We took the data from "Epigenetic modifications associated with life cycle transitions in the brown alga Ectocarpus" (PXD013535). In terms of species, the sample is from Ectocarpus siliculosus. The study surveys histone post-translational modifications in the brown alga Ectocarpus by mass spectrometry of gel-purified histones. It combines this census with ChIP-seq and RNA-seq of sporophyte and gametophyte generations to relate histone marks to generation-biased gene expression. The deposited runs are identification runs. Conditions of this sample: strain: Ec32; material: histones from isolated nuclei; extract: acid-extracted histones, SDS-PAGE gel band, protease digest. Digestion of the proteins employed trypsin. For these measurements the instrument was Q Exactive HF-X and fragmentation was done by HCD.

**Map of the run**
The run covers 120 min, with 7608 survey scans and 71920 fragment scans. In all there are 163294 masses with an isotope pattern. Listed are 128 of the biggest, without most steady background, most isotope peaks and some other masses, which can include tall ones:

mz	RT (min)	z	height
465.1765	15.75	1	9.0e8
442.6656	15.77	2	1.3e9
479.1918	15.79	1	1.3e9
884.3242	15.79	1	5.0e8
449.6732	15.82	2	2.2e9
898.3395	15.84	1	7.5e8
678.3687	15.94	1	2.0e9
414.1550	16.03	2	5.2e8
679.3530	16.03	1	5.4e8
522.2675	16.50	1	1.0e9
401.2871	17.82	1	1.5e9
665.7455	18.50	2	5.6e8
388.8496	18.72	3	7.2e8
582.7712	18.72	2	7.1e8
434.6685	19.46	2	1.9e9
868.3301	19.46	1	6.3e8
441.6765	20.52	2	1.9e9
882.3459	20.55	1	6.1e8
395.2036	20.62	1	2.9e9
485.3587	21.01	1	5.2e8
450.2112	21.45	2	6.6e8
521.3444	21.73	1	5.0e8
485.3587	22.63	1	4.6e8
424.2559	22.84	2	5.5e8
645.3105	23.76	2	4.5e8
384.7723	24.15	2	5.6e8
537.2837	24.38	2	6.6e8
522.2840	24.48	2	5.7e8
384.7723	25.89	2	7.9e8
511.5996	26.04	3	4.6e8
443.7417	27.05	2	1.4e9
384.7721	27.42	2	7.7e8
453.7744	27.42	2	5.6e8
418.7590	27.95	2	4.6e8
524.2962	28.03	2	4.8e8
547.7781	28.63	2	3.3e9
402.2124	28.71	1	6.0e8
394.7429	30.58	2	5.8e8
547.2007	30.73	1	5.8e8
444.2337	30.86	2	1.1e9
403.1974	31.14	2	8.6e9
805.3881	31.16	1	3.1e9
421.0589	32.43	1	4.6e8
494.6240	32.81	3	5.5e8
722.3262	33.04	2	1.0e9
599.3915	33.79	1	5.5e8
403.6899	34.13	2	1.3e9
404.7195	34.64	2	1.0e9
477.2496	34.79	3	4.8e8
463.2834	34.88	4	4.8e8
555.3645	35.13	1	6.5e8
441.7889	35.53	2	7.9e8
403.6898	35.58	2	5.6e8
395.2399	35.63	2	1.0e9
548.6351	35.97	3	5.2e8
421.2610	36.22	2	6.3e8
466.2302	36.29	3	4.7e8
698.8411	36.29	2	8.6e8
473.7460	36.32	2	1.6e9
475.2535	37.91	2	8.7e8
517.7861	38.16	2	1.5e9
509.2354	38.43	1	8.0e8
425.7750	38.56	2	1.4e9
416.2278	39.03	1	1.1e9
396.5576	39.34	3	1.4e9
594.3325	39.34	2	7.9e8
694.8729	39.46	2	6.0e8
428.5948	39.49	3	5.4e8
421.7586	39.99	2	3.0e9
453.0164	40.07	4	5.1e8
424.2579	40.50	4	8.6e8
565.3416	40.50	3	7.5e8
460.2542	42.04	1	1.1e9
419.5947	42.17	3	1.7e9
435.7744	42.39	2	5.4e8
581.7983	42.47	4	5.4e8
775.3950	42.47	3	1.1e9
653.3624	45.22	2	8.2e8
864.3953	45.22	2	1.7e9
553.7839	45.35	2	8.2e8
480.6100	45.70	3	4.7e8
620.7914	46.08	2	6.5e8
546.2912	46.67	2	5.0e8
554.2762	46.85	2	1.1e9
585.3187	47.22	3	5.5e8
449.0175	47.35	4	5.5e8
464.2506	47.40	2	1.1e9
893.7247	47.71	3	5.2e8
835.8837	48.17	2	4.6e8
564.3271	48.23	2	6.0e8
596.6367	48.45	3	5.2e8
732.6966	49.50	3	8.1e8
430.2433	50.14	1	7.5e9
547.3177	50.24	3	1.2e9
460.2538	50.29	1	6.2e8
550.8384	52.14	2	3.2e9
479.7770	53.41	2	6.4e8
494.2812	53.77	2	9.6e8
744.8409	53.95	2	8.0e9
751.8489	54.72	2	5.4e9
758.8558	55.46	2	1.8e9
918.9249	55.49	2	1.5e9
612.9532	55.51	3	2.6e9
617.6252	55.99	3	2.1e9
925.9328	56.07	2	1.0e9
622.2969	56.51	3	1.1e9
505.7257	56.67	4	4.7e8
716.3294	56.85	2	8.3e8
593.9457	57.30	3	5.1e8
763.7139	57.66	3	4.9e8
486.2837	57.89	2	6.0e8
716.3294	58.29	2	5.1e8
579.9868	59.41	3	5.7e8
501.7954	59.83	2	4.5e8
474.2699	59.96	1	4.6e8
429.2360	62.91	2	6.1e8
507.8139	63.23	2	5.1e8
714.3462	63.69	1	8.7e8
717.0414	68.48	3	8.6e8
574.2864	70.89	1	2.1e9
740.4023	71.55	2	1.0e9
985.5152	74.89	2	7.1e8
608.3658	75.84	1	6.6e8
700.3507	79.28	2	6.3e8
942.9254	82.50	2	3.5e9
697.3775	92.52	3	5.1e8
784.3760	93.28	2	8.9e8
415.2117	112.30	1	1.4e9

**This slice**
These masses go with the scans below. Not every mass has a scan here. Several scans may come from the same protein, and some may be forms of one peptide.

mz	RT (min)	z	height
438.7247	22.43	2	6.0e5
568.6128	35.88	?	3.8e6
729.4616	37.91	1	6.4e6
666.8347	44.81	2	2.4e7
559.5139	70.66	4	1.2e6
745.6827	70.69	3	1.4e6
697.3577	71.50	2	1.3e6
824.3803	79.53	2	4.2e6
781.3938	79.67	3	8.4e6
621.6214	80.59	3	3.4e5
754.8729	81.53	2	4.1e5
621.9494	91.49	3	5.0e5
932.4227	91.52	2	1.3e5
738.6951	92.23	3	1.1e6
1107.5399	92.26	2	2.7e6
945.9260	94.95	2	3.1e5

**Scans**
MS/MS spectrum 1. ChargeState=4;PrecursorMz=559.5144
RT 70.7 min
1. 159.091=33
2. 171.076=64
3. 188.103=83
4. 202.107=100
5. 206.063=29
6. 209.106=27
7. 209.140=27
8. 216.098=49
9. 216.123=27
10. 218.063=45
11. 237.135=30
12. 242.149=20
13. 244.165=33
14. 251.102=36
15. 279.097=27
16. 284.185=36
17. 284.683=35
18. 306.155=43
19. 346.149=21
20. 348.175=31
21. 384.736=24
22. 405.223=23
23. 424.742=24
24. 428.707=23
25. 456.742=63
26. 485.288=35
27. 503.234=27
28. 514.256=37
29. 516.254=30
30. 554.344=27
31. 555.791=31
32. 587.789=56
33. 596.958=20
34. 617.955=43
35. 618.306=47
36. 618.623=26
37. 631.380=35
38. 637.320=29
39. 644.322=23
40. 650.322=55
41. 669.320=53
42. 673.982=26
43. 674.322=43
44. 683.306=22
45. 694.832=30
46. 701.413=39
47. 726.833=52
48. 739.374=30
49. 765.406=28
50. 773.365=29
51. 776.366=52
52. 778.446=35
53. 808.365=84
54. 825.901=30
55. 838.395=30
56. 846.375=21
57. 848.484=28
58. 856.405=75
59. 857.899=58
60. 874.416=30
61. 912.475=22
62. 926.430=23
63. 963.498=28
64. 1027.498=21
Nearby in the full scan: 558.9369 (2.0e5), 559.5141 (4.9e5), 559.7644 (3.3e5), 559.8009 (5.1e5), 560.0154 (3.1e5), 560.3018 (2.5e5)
Ion assignments: a2+ 188.103, b2+ 216.098, y2+ 244.165, int(PAH) 306.155, int(PAHV) 405.223, y7-CH4SO++ 424.742, y7++ 456.742, b5-H2O+ 503.234, y8++ 514.256, y5-CH4SO+ 554.344, y9-CH4SO++ 555.791, y9++ 587.789, y14+++ 617.955, y10-CH4SO++ 637.320, y10++ 669.320, y16+++ 673.982, y16+++ isotope 674.322, y11-CH4SO++ 694.832, y6-CH4SO+ 701.413, y11++ 726.833, y6+ 765.406, y12-CH4SO++ 776.366, y12++ 808.365, y13-CH4SO++ 825.901, y13++ 857.899, y7+ 912.475, y14++ 926.430, y8-CH4SO+ 963.498, y8+ 1027.498
Interpretation: NTPAHVYDYFDFFARM[+15.9949]PK (99%)
Protein: Similar to Uncharacterized protein conserved in bacteria with a cystatin-like fold (Esi_0015_0187, D8LFP0)

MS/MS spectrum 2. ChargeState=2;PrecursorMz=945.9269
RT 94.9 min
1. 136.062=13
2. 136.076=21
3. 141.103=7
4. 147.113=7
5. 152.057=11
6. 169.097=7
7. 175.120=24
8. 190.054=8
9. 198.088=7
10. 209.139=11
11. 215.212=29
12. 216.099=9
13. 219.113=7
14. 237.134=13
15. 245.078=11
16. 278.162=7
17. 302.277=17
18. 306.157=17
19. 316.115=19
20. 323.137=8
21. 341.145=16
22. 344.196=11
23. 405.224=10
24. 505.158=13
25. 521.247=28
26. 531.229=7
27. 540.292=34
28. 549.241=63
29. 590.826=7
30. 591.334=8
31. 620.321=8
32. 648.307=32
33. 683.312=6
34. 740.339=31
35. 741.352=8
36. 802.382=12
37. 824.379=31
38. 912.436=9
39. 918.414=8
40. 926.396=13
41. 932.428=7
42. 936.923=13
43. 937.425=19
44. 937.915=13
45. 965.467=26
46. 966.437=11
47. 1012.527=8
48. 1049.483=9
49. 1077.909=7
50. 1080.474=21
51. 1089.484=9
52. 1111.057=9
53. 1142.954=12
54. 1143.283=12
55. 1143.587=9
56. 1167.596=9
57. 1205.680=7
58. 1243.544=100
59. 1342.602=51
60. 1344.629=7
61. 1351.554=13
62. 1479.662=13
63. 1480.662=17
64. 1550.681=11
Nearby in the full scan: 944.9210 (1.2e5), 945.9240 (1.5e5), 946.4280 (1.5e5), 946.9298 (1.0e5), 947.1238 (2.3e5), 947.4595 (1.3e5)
Ion assignments: imm. Y 136.076, int(PA-CO) 141.103, int(PA) 169.097, y1+ 175.120, int(HV-CO) 209.139, a2+ 216.099, int(FA) 219.113, int(HV) 237.134, int(PAH) 306.157, b3-H2O+ 323.137, b3+ 341.145, int(PAHV) 405.224, a5+ 521.247, b5-H2O+ 531.229, y4+ 540.292, b5+ 549.241, b6+ 648.307, int(PAHVYD) 683.312, y11++ 740.339, y6+ 802.382, y13++ 824.379, b8+ 926.396, parent-H2O++ 936.923, parent-NH3++ 937.425, y8+ 1080.474, y9+ 1243.544, y10+ 1342.602, b11+ 1351.554, y11+ 1479.662, y11+ isotope 1480.662, y12+ 1550.681
Interpretation: [+27.9949]-NTPAHVYDYFDFFAR (85%)
Protein: Similar to Uncharacterized protein conserved in bacteria with a cystatin-like fold (Esi_0015_0187, D8LFP0)

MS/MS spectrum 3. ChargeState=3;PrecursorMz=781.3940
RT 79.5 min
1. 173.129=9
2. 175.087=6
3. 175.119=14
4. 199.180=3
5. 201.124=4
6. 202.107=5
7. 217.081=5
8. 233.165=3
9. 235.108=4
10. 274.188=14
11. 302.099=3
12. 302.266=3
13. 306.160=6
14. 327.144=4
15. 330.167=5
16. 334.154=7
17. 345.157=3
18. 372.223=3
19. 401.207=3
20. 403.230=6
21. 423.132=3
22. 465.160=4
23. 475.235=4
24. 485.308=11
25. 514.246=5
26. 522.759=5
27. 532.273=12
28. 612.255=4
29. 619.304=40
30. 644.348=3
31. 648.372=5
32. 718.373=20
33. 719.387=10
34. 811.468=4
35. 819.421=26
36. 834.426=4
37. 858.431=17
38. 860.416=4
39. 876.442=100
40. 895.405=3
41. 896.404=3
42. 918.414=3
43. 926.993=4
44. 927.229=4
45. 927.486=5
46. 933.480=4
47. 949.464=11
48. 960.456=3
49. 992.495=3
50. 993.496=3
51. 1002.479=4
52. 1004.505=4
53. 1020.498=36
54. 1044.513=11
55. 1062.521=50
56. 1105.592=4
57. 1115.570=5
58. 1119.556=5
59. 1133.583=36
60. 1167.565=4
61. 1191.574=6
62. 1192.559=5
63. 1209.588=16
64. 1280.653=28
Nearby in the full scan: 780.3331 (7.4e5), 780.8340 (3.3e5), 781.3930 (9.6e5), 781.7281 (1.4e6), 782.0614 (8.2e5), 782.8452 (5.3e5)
Ion assignments: int(TV-CO) 173.129, y1+ 175.119, int(TV) 201.124, int(SE) 217.081, int(YA) 235.108, y2+ 274.188, int(ADD) 302.099, int(FW-CO) 306.160, int(WGT-H2O) 327.144, int(FW) 334.154, int(WGT) 345.157, b4+ 372.223, y7-H2O++ 401.207, y3+ 403.230, int(YADD) 465.160, b9++ 475.235, b5+ 485.308, y9-H2O++ 522.759, y4+ 532.273, y5+ 619.304, b6+ 648.372, y6+ 718.373, y7+ 819.421, y8-H2O+ 858.431, y8+ 876.442, b9+ 949.464, b10+ 1020.498, y9-H2O+ 1044.513, y9+ 1062.521, a11+ 1105.592, b11-H2O+ 1115.570, b11+ 1133.583, y10-H2O+ 1191.574, y10-NH3+ 1192.559, y10+ 1209.588, b12+ 1280.653
Interpretation: KTAAIYADDALFWGTVSEEVR (99%)
Protein: Similar to Uncharacterized protein conserved in bacteria with a cystatin-like fold (Esi_0015_0187, D8LFP0)

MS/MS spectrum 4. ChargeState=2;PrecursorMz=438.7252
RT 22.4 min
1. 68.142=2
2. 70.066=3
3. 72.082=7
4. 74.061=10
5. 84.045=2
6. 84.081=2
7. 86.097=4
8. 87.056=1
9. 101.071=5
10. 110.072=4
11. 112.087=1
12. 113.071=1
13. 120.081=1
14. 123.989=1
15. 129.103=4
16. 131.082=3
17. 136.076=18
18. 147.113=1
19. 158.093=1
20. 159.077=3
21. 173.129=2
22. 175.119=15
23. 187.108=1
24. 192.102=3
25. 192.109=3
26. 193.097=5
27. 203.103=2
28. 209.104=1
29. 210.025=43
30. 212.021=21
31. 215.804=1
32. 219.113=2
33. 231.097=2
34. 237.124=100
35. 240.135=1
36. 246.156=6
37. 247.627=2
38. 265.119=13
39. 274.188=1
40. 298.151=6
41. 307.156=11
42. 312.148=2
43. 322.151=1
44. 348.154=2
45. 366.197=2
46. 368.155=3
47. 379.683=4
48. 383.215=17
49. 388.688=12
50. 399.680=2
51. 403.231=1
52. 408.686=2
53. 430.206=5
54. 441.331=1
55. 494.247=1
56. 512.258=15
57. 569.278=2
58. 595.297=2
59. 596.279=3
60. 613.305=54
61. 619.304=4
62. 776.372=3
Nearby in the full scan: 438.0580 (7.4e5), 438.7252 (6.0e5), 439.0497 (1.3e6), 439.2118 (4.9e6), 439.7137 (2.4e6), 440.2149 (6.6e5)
Against scan 3, the neutral mass is about 1465.72 Da lighter. Shared peaks include that scan's y1+, y2+, y3+ and y5+.
Ion assignments: imm. V 72.082, imm. T 74.061, imm. E-H2O 84.045, imm. R-NH3 112.087, a2+ 131.082, y1-NH3+ 158.093, b2+ 159.077, y1+ 175.119, b3-H2O+ 240.135, y2+ 274.188, y3+ 403.231, y5+ 619.304
Interpretation: GTVSEEVR (70%)
Protein: Similar to Uncharacterized protein conserved in bacteria with a cystatin-like fold (Esi_0015_0187, D8LFP0), if the peptide is right

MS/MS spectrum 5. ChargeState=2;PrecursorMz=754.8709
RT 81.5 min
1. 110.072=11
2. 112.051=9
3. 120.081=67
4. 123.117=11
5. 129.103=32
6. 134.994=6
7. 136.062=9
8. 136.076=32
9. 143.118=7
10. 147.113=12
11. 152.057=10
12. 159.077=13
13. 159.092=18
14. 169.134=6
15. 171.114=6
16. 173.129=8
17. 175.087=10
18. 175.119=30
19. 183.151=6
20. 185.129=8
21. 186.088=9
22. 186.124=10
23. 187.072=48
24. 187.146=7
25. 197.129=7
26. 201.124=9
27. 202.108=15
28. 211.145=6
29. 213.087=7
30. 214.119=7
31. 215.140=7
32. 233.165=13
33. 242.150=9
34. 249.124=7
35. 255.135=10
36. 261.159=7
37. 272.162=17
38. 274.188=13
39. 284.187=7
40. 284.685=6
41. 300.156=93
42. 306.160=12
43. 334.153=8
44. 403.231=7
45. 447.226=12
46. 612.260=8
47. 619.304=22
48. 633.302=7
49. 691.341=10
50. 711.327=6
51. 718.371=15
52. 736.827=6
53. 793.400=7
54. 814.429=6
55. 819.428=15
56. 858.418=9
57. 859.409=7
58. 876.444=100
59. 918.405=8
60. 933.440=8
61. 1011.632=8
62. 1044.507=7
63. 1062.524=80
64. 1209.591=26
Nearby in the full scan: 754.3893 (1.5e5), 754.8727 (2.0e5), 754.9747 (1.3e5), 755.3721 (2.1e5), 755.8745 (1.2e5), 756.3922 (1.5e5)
Compared with scan 3, the neutral mass is about 833.43 Da lighter. Recurring here: that scan's y2+, y3+, y5+, y6+, y7+, y8+, y9+ and y10+. Shifted by that mass: scan 3's b10+ to 187.072 (b2+ here), b11+ to 300.156 (b3+ here), b12+ to 447.226 (b4+ here).
Ion assignments: imm. F 120.081, a2+ 159.077, imm. W 159.092, int(TV-CO) 173.129, y1+ 175.119, int(AL) 185.129, b2+ 187.072, int(TV) 201.124, int(LF-CO) 233.165, int(LF) 261.159, a3+ 272.162, y2+ 274.188, b3+ 300.156, int(FW-CO) 306.160, int(FW) 334.153, y3+ 403.231, b4+ 447.226, y5+ 619.304, b5+ 633.302, y6+ 718.371, y7+ 819.428, y8-NH3+ 859.409, y8+ 876.444, y9-H2O+ 1044.507, y9+ 1062.524, y10+ 1209.591
Interpretation: DALFWGTVSEEVR (99%)
Protein: Similar to Uncharacterized protein conserved in bacteria with a cystatin-like fold (Esi_0015_0187, D8LFP0)

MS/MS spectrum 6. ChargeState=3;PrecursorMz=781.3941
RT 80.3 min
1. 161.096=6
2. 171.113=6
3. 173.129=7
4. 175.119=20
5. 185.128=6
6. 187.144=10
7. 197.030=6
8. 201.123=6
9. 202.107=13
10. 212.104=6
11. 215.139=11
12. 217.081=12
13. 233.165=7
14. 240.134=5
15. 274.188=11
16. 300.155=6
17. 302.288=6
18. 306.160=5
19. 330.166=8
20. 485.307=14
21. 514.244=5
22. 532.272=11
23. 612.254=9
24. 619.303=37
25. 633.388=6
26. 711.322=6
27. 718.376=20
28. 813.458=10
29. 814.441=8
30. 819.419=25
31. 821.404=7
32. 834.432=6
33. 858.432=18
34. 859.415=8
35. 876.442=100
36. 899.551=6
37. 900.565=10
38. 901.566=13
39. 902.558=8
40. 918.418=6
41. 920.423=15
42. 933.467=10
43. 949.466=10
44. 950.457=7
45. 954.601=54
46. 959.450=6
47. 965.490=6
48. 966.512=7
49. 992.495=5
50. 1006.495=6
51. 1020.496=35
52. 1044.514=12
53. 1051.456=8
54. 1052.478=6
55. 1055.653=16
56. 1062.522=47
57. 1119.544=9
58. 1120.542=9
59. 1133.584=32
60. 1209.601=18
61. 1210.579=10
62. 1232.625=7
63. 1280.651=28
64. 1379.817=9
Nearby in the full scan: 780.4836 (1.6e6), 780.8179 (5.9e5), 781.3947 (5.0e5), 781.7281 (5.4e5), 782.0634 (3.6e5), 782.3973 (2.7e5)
Same precursor as scan 3. Recurring here: that scan's y2+, y4+, y5+, y6+, y7+, y8+, y9+ and y10+.
Ion assignments: int(TV-CO) 173.129, y1+ 175.119, int(AI) 185.128, int(TV) 201.123, int(SE) 217.081, y2+ 274.188, int(DAL) 300.155, b5+ 485.307, y4+ 532.272, y5+ 619.303, y6+ 718.376, y7+ 819.419, b8+ 834.432, y8-H2O+ 858.432, y8-NH3+ 859.415, y8+ 876.442, y16-H2O++ 920.423, b9+ 949.466, b10+ 1020.496, y9-H2O+ 1044.514, y9+ 1062.522, b11+ 1133.584, y10+ 1209.601, b12+ 1280.651
Interpretation: KTAAIYADDALFWGTVSEEVR (99%)
Protein: Similar to Uncharacterized protein conserved in bacteria with a cystatin-like fold (Esi_0015_0187, D8LFP0)

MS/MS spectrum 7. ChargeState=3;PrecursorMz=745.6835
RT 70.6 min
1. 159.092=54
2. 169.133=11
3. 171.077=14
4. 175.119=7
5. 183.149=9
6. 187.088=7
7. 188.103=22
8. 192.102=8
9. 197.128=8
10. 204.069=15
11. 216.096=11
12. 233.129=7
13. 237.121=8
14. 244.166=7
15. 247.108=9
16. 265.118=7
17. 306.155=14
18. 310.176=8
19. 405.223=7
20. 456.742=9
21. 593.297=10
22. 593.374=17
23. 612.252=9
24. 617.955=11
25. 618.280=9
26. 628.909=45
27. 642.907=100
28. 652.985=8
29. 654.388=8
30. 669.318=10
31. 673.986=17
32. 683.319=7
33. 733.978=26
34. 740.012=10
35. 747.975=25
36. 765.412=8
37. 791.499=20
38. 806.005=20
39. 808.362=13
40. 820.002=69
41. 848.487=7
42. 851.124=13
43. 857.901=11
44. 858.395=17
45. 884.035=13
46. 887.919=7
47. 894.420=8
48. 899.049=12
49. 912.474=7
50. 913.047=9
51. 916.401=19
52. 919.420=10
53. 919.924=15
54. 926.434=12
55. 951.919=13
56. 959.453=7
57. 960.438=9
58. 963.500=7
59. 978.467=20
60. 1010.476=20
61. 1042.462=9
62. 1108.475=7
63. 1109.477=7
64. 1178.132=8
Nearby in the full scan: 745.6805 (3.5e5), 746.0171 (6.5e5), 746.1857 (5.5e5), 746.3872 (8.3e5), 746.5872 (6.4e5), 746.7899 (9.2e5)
Same neutral mass as scan 1, in a different charge state and at about the same time. Recurring here: scan 1's y6+, y7+, y7++, y10++, y12++, y13++, y14++ and y16+++.
Ion assignments: a2+ 188.103, b2+ 216.096, y2+ 244.166, y7++ 456.742, y10++ 669.318, y16+++ 673.986, parent-NH3+++ 740.012, y6+ 765.412, y12++ 808.362, y13++ 857.901, y13++ isotope 858.395, y7+ 912.474, y14++ 926.434, y8-CH4SO+ 963.500, y16++ 1010.476
Interpretation: NTPAHVYDYFDFFARM[+15.9949]PK (90%)
Protein: Similar to Uncharacterized protein conserved in bacteria with a cystatin-like fold (Esi_0015_0187, D8LFP0)

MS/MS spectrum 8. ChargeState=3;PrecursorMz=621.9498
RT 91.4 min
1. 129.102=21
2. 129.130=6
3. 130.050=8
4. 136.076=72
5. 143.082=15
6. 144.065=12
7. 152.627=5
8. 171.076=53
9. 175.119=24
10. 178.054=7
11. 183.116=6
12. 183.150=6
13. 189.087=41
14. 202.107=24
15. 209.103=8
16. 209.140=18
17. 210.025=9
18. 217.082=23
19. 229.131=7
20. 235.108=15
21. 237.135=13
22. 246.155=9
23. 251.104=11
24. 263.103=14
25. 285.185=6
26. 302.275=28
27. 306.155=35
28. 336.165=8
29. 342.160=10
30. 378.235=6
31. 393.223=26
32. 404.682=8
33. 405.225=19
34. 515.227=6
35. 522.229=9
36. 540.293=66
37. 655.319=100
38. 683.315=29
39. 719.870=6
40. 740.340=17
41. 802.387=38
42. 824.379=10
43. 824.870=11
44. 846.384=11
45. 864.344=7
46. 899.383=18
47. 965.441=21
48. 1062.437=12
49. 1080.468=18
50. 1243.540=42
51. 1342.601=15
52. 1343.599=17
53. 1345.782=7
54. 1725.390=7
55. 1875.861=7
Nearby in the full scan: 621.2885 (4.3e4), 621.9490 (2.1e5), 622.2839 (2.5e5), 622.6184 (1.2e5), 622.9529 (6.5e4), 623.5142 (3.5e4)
Compared with scan 2, this peptide measures about 27.01 Da lighter. The peaks in common include scan 2's y1+, y4+, y6+, y8+, y9+, y10+, y11++ and y13++. Moved by the same mass: scan 2's b5+ to 522.229, b8+ to 899.383.
Ion assignments: imm. Y 136.076, y1+ 175.119, a2+ 189.087, int(AH) 209.103, int(HV-CO) 209.140, b2+ 217.082, y2-NH3+ 229.131, int(FD-CO) 235.108, int(HV) 237.135, y2+ 246.155, int(FD) 263.103, int(PAH) 306.155, y3+ 393.223, int(PAHV) 405.225, int(HVYD) 515.227, b5+ 522.229, y4+ 540.293, y5+ 655.319, int(PAHVYD) 683.315, y11++ 740.340, y6+ 802.387, y13++ 824.379, b8+ 899.383, y7+ 965.441, b9+ 1062.437, y8+ 1080.468, y9+ 1243.540, y10+ 1342.601, y10+ isotope 1343.599
Interpretation: N[+0.9840]TPAHVYDYFDFFAR (95%)
Protein: Similar to Uncharacterized protein conserved in bacteria with a cystatin-like fold (Esi_0015_0187, D8LFP0)

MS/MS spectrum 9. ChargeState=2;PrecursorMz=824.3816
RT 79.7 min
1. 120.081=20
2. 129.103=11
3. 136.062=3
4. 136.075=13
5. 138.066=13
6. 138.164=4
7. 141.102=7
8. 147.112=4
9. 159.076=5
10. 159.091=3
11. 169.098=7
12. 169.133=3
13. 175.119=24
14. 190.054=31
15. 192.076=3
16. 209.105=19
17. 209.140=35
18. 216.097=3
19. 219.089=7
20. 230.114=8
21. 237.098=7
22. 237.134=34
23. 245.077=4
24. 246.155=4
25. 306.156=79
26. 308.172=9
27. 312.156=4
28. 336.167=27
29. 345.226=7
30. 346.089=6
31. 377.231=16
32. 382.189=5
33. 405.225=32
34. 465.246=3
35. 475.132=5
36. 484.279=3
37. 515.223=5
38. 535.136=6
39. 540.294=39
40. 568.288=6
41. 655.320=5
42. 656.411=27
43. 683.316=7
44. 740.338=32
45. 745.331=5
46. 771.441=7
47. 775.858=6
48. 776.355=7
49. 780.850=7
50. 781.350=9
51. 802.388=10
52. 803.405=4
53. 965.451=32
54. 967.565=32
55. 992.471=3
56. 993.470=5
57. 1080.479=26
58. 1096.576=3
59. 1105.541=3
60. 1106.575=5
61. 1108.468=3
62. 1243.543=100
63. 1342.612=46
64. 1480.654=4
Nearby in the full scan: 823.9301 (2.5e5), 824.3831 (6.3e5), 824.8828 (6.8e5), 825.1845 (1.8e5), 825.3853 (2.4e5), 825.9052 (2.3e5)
Against scan 8, this peptide measures about 216.08 Da lighter. The peaks in common include scan 8's y4+, y5+, y6+, y7+, y8+, y9+, y10+ and y11++. Shifted by that mass: scan 8's b5+ to 306.156 (b3+ here), b8+ to 683.316 (b6+ here).
Ion assignments: imm. F 120.081, imm. Y 136.075, a2+ 141.102, b2+ 169.098, y1+ 175.119, int(AH) 209.105, int(HV-CO) 209.140, int(HV) 237.134, y2+ 246.155, b3+ 306.156, int(AHV) 308.172, a4+ 377.231, b4+ 405.225, int(HVYD) 515.223, y4+ 540.294, b5+ 568.288, y5+ 655.320, b6+ 683.316, y11++ 740.338, y12++ 775.858, y12++ isotope 776.355, y6+ 802.388, y7+ 965.451, y8+ 1080.479, b9+ 1108.468, y9+ 1243.543, y10+ 1342.612
Interpretation: PAHVYDYFDFFAR (99%)
Protein: Similar to Uncharacterized protein conserved in bacteria with a cystatin-like fold (Esi_0015_0187, D8LFP0)

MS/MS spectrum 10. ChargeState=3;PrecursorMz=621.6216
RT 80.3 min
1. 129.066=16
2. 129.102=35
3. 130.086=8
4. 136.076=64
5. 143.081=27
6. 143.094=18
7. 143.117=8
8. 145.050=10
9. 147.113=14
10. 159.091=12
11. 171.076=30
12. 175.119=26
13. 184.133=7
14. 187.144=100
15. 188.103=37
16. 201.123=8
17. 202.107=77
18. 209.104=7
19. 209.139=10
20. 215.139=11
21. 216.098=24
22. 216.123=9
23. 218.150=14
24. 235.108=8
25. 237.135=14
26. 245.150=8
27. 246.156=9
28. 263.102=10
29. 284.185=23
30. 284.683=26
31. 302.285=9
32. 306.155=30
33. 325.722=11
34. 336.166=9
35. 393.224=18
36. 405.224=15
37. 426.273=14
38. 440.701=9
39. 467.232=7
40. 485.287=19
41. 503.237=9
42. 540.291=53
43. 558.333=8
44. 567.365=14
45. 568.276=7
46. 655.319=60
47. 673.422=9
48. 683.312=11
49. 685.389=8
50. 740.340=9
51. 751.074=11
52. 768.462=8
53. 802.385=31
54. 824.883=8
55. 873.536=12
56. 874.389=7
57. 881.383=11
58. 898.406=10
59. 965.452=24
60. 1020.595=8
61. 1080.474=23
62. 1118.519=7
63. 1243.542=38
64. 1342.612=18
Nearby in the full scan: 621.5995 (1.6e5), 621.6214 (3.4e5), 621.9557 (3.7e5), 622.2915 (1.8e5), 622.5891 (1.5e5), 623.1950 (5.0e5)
Compared with scan 8, this peptide measures about 0.98 Da lighter. Shared peaks include that scan's y4+, y5+, y6+, y7+, y8+, y9+, y10+ and y11++. Moved by the same mass: scan 8's b2+ to 216.098, b8+ to 898.406.
Ion assignments: imm. Y 136.076, y1+ 175.119, a2+ 188.103, b2+ 216.098, y2+ 246.156, int(PAH) 306.155, y3+ 393.224, int(PAHV) 405.224, b8-H2O++ 440.701, b5-H2O+ 503.237, y4+ 540.291, y5+ 655.319, int(PAHVYD) 683.312, y11++ 740.340, y6+ 802.385, b8-NH3+ 881.383, b8+ 898.406, y7+ 965.452, y8+ 1080.474, y9+ 1243.542, y10+ 1342.612
Interpretation: NTPAHVYDYFDFFAR (99%)
Protein: Similar to Uncharacterized protein conserved in bacteria with a cystatin-like fold (Esi_0015_0187, D8LFP0)

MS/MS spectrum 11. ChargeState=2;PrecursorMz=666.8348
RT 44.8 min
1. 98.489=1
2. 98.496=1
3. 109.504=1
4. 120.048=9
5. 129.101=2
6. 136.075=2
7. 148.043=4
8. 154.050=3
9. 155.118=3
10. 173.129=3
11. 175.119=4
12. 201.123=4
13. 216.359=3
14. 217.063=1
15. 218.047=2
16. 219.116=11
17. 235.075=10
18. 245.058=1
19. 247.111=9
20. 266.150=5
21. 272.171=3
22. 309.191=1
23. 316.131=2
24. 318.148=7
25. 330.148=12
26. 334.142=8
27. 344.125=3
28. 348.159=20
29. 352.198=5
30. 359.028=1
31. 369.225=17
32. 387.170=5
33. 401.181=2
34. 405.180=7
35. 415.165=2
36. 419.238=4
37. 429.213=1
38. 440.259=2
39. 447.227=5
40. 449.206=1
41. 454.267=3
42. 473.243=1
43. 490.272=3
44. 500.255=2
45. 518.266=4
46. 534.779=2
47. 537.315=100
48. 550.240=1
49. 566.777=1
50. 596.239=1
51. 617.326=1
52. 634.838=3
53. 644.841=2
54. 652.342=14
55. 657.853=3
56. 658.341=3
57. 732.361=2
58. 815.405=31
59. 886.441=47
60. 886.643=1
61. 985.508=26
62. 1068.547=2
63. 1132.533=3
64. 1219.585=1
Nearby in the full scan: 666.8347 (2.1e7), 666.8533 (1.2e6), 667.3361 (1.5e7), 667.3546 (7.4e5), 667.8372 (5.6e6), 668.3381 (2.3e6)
Ion assignments: imm. Y 136.075, a2+ 173.129, y1+ 175.119, b2+ 201.123, int(SM[+15.9949]-H2O) 217.063, int(M[+15.9949]V-CO) 219.116, int(SM[+15.9949]) 235.075, int(M[+15.9949]V) 247.111, int(PAP) 266.150, y2+ 272.171, int(SM[+15.9949]V-H2O) 316.131, int(M[+15.9949]VA) 318.148, b3-H2O+ 330.148, int(SM[+15.9949]V) 334.142, b3+ 348.159, y3-NH3+ 352.198, y3+ 369.225, int(SM[+15.9949]VA) 405.180, b4-H2O+ 429.213, y4+ 440.259, b4+ 447.227, int(VAYD) 449.206, b5-CH4SO+ 454.267, a5+ 490.272, b5-H2O+ 500.255, b5+ 518.266, y10-CH4SO++ 534.779, y5+ 537.315, y10++ 566.777, b6-CH4SO+ 617.326, parent-CH4SO++ 634.838, y6+ 652.342, b7-CH4SO+ 732.361, y7+ 815.405, y8+ 886.441, y9+ 985.508, y10-CH4SO+ 1068.547, y11+ 1219.585
Interpretation: LSM[+15.9949]VAYDPAPPR (99%)
Protein: Similar to Uncharacterized protein conserved in bacteria with a cystatin-like fold (Esi_0015_0187, D8LFP0)

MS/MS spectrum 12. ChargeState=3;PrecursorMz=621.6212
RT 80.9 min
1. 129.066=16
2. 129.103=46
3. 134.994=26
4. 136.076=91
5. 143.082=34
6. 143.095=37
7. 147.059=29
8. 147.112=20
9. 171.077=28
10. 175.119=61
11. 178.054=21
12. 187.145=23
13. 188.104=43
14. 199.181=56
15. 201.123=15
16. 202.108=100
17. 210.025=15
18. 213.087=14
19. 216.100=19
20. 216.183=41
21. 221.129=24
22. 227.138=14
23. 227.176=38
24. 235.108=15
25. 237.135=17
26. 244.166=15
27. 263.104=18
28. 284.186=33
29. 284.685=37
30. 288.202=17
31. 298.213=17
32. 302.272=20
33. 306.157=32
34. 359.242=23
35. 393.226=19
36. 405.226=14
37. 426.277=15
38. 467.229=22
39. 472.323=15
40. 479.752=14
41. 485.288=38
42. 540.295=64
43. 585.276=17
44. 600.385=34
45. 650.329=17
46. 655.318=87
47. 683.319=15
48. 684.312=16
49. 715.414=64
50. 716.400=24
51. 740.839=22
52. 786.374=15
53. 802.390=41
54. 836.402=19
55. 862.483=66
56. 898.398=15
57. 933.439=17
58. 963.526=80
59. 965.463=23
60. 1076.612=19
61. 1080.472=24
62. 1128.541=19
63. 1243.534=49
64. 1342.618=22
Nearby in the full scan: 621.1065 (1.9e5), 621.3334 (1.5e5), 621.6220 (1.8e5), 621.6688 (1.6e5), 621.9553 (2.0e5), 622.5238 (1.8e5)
Same precursor as scan 10. The peaks in common include that scan's y3+, y4+, y5+, y6+, y7+, y8+, y9+ and y10+.
Ion assignments: imm. Y 136.076, y1+ 175.119, a2+ 188.104, b2+ 216.100, int(PAH) 306.157, y3+ 393.226, int(PAHV) 405.226, y4+ 540.295, y5+ 655.318, int(PAHVYD) 683.319, y6+ 802.390, b8+ 898.398, y7+ 965.463, y8+ 1080.472, y9+ 1243.534, y10+ 1342.618
Interpretation: NTPAHVYDYFDFFAR (99%)
Protein: Similar to Uncharacterized protein conserved in bacteria with a cystatin-like fold (Esi_0015_0187, D8LFP0)

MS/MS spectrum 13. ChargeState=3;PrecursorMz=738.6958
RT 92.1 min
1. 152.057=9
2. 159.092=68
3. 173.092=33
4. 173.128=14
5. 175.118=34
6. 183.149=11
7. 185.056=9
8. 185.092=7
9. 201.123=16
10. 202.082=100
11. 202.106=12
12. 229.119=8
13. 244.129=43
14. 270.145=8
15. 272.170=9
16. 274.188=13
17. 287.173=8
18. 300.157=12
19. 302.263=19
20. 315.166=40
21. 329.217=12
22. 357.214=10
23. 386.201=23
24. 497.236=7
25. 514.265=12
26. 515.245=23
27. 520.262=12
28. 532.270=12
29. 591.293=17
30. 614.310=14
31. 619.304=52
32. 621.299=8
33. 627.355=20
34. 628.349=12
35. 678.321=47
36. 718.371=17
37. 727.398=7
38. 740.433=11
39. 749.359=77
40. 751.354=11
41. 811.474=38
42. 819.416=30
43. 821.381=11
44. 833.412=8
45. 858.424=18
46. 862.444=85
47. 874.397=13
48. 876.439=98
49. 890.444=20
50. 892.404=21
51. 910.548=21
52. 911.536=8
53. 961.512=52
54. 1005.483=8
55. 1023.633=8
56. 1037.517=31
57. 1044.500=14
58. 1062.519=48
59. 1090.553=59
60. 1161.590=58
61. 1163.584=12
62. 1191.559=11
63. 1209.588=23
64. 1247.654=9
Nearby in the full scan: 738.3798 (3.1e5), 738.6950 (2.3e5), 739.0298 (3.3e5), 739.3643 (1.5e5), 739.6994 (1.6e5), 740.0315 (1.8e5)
Relative to scan 3, this peptide measures about 128.09 Da lighter. The peaks in common include that scan's y2+, y4+, y5+, y6+, y7+, y8+, y9+ and y10+. Moved by the same mass: scan 3's b4+ to 244.129 (b3+ here), b5+ to 357.214 (b4+ here), b10+ to 892.404 (b9+ here), b11+ to 1005.483 (b10+ here).
Ion assignments: imm. W 159.092, b2+ 173.092, int(TV-CO) 173.128, y1+ 175.118, int(TV) 201.123, int(EV) 229.119, b3+ 244.129, y2+ 274.188, int(DAL) 300.157, a4+ 329.217, b4+ 357.214, y3-NH3+ 386.201, y4-H2O+ 514.265, y4-NH3+ 515.245, y4+ 532.270, y5+ 619.304, y6+ 718.371, y7+ 819.416, y8-H2O+ 858.424, b9-H2O+ 874.397, y8+ 876.439, b9+ 892.404, b10+ 1005.483, y9-H2O+ 1044.500, y9+ 1062.519, y10+ 1209.588
Interpretation: TAAIYADDALFWGTVSEEVR (99%)
Protein: Similar to Uncharacterized protein conserved in bacteria with a cystatin-like fold (Esi_0015_0187, D8LFP0)

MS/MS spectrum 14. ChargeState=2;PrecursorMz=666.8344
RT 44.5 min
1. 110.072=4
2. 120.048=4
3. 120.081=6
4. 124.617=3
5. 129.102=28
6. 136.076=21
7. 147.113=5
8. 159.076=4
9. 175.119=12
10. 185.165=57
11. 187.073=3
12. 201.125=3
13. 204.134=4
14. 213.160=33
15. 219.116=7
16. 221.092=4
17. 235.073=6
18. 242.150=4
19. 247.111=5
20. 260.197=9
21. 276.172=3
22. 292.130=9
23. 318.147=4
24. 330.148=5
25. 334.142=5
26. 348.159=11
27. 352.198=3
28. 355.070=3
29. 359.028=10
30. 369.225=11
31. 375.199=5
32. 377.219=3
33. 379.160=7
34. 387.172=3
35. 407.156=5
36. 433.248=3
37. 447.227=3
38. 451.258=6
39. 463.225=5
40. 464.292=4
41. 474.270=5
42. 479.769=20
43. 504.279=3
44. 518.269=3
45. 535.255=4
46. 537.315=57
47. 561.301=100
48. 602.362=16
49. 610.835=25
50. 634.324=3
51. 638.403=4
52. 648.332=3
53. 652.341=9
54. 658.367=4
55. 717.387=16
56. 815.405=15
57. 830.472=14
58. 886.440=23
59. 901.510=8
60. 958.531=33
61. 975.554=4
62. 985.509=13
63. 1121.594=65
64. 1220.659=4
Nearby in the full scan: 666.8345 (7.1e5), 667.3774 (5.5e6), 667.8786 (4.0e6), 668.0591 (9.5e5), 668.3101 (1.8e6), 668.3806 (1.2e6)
Same precursor as scan 11 and at about the same time. Recurring here: scan 11's b5+, y1+, y3+, y5+, y6+, y7+, y8+ and y9+.
Ion assignments: imm. Y 136.076, y1+ 175.119, b2+ 201.125, int(M[+15.9949]VA) 318.147, b3-H2O+ 330.148, int(SM[+15.9949]V) 334.142, b3+ 348.159, y3-NH3+ 352.198, y3+ 369.225, b4+ 447.227, b5+ 518.269, y5+ 537.315, y6+ 652.341, y7+ 815.405, y8+ 886.440, y9+ 985.509
Interpretation: LSM[+15.9949]VAYDPAPPR (99%)
Protein: Similar to Uncharacterized protein conserved in bacteria with a cystatin-like fold (Esi_0015_0187, D8LFP0)
Looks chimeric with: IVYGALDKVAER (2+), giving b2+ 213.160, y3+ 375.199, b4+ 433.248, y4+ 474.270, b5+ 504.279, y5+ 602.362, y6+ 717.387, y7+ 830.472, y8+ 901.510, y9+ 958.531, y10+ 1121.594, y11+ 1220.659

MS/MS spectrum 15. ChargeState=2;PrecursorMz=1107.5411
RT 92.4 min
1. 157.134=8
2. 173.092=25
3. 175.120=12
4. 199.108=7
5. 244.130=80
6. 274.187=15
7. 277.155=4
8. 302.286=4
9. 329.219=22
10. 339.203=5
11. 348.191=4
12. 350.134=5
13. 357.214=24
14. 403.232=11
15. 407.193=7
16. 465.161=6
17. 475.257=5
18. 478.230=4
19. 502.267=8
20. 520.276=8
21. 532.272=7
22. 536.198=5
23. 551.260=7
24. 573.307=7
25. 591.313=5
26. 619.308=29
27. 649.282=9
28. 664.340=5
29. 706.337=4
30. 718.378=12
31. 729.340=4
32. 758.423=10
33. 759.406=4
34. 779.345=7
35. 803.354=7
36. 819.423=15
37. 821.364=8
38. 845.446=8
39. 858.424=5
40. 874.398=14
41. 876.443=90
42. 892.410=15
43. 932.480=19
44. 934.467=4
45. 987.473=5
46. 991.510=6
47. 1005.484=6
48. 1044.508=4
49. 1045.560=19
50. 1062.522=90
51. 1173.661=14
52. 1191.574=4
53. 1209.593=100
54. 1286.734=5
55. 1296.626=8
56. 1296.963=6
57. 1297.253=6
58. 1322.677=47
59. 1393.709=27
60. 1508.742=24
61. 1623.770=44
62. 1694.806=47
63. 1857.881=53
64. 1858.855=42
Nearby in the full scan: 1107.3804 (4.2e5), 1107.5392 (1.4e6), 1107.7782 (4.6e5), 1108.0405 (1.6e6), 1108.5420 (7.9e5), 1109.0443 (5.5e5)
Same neutral mass as scan 13, at another charge and at about the same time. The peaks in common include that scan's y2+, y4+, y5+, y6+, y7+, y8+, y9+ and y10+.
Ion assignments: b2+ 173.092, y1+ 175.120, b3+ 244.130, y2+ 274.187, int(IY) 277.155, a4+ 329.219, b4-H2O+ 339.203, int(AIY) 348.191, int(YAD) 350.134, b4+ 357.214, y3+ 403.232, int(YADD) 465.161, b5-H2O+ 502.267, b5+ 520.276, y4+ 532.272, b6-H2O+ 573.307, b6+ 591.313, y5+ 619.308, b7+ 706.337, y6+ 718.378, b8-H2O+ 803.354, y7+ 819.423, b8+ 821.364, y8-H2O+ 858.424, b9-H2O+ 874.398, y8+ 876.443, b9+ 892.410, b10-H2O+ 987.473, b10+ 1005.484, y9-H2O+ 1044.508, y9+ 1062.522, y10-H2O+ 1191.574, y10+ 1209.593, y11+ 1322.677, y12+ 1393.709, y13+ 1508.742, y14+ 1623.770, y15+ 1694.806, y16+ 1857.881
Interpretation: TAAIYADDALFWGTVSEEVR (99%)
Protein: Similar to Uncharacterized protein conserved in bacteria with a cystatin-like fold (Esi_0015_0187, D8LFP0)

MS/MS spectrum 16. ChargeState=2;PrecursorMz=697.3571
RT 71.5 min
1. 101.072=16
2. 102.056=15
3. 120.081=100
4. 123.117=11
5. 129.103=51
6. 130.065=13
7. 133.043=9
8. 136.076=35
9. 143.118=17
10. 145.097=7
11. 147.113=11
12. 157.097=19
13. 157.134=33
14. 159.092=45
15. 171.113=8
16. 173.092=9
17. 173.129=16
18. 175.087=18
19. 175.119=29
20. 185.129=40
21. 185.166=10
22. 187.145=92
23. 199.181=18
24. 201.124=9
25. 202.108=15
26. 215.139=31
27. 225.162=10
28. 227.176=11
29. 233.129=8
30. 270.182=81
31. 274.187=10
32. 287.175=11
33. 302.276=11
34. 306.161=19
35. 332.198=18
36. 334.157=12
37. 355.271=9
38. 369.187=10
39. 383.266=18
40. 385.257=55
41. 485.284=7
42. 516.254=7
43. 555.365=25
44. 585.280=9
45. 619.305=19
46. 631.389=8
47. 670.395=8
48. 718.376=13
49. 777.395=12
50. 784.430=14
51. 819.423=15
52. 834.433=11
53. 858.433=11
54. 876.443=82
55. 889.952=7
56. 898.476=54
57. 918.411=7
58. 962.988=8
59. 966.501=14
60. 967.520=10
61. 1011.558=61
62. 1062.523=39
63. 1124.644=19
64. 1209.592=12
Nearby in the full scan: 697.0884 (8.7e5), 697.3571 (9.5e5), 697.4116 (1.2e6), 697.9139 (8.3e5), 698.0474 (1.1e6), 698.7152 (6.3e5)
Compared with scan 5, the neutral mass is about 115.03 Da lighter. Recurring here: scan 5's y1+, y2+, y5+, y6+, y7+, y8+, y9+ and y10+. Shifted by that mass: that scan's b3+ to 185.129 (b2+ here), b4+ to 332.198 (b3+ here).
Ion assignments: imm. E 102.056, imm. F 120.081, a2+ 157.134, imm. W 159.092, y1+ 175.119, b2+ 185.129, y2+ 274.187, b3+ 332.198, y5+ 619.305, y6+ 718.376, y7+ 819.423, y8-H2O+ 858.433, y8+ 876.443, y9+ 1062.523, y10+ 1209.592
Interpretation: ALFWGTVSEEVR (99%)
Protein: Similar to Uncharacterized protein conserved in bacteria with a cystatin-like fold (Esi_0015_0187, D8LFP0)

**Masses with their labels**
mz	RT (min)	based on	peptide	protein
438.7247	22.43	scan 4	GTVSEEVR (uncertain)	Similar to Uncharacterized protein conserved in bacteria with a cystatin-like fold (D8LFP0), if the peptide is right
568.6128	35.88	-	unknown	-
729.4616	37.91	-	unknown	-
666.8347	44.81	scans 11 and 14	LSM[+15.9949]VAYDPAPPR	Similar to Uncharacterized protein conserved in bacteria with a cystatin-like fold (D8LFP0)
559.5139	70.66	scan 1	NTPAHVYDYFDFFARM[+15.9949]PK	Similar to Uncharacterized protein conserved in bacteria with a cystatin-like fold (D8LFP0)
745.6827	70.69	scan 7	NTPAHVYDYFDFFARM[+15.9949]PK	Similar to Uncharacterized protein conserved in bacteria with a cystatin-like fold (D8LFP0)
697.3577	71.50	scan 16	ALFWGTVSEEVR	Similar to Uncharacterized protein conserved in bacteria with a cystatin-like fold (D8LFP0)
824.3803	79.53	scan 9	PAHVYDYFDFFAR	Similar to Uncharacterized protein conserved in bacteria with a cystatin-like fold (D8LFP0)
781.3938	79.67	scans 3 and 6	KTAAIYADDALFWGTVSEEVR	Similar to Uncharacterized protein conserved in bacteria with a cystatin-like fold (D8LFP0)
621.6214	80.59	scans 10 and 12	NTPAHVYDYFDFFAR	Similar to Uncharacterized protein conserved in bacteria with a cystatin-like fold (D8LFP0)
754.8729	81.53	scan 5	DALFWGTVSEEVR	Similar to Uncharacterized protein conserved in bacteria with a cystatin-like fold (D8LFP0)
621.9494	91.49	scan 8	N[+0.9840]TPAHVYDYFDFFAR	Similar to Uncharacterized protein conserved in bacteria with a cystatin-like fold (D8LFP0)
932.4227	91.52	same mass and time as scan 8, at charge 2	N[+0.9840]TPAHVYDYFDFFAR	Similar to Uncharacterized protein conserved in bacteria with a cystatin-like fold (D8LFP0)
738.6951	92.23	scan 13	TAAIYADDALFWGTVSEEVR	Similar to Uncharacterized protein conserved in bacteria with a cystatin-like fold (D8LFP0)
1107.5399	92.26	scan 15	TAAIYADDALFWGTVSEEVR	Similar to Uncharacterized protein conserved in bacteria with a cystatin-like fold (D8LFP0)
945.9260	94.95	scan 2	[+27.9949]-NTPAHVYDYFDFFAR	Similar to Uncharacterized protein conserved in bacteria with a cystatin-like fold (D8LFP0)

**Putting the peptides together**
- Scans 1, 2, 3, 5, 6, 7, 8, 9, 10, 11, 12, 13, 14, 15 and 16: 8 peptides of Similar to Uncharacterized protein conserved in bacteria with a cystatin-like fold (Esi_0015_0187, D8LFP0). These scans cover residues 104-154 of its 217 residues. Scan 4 may belong here too.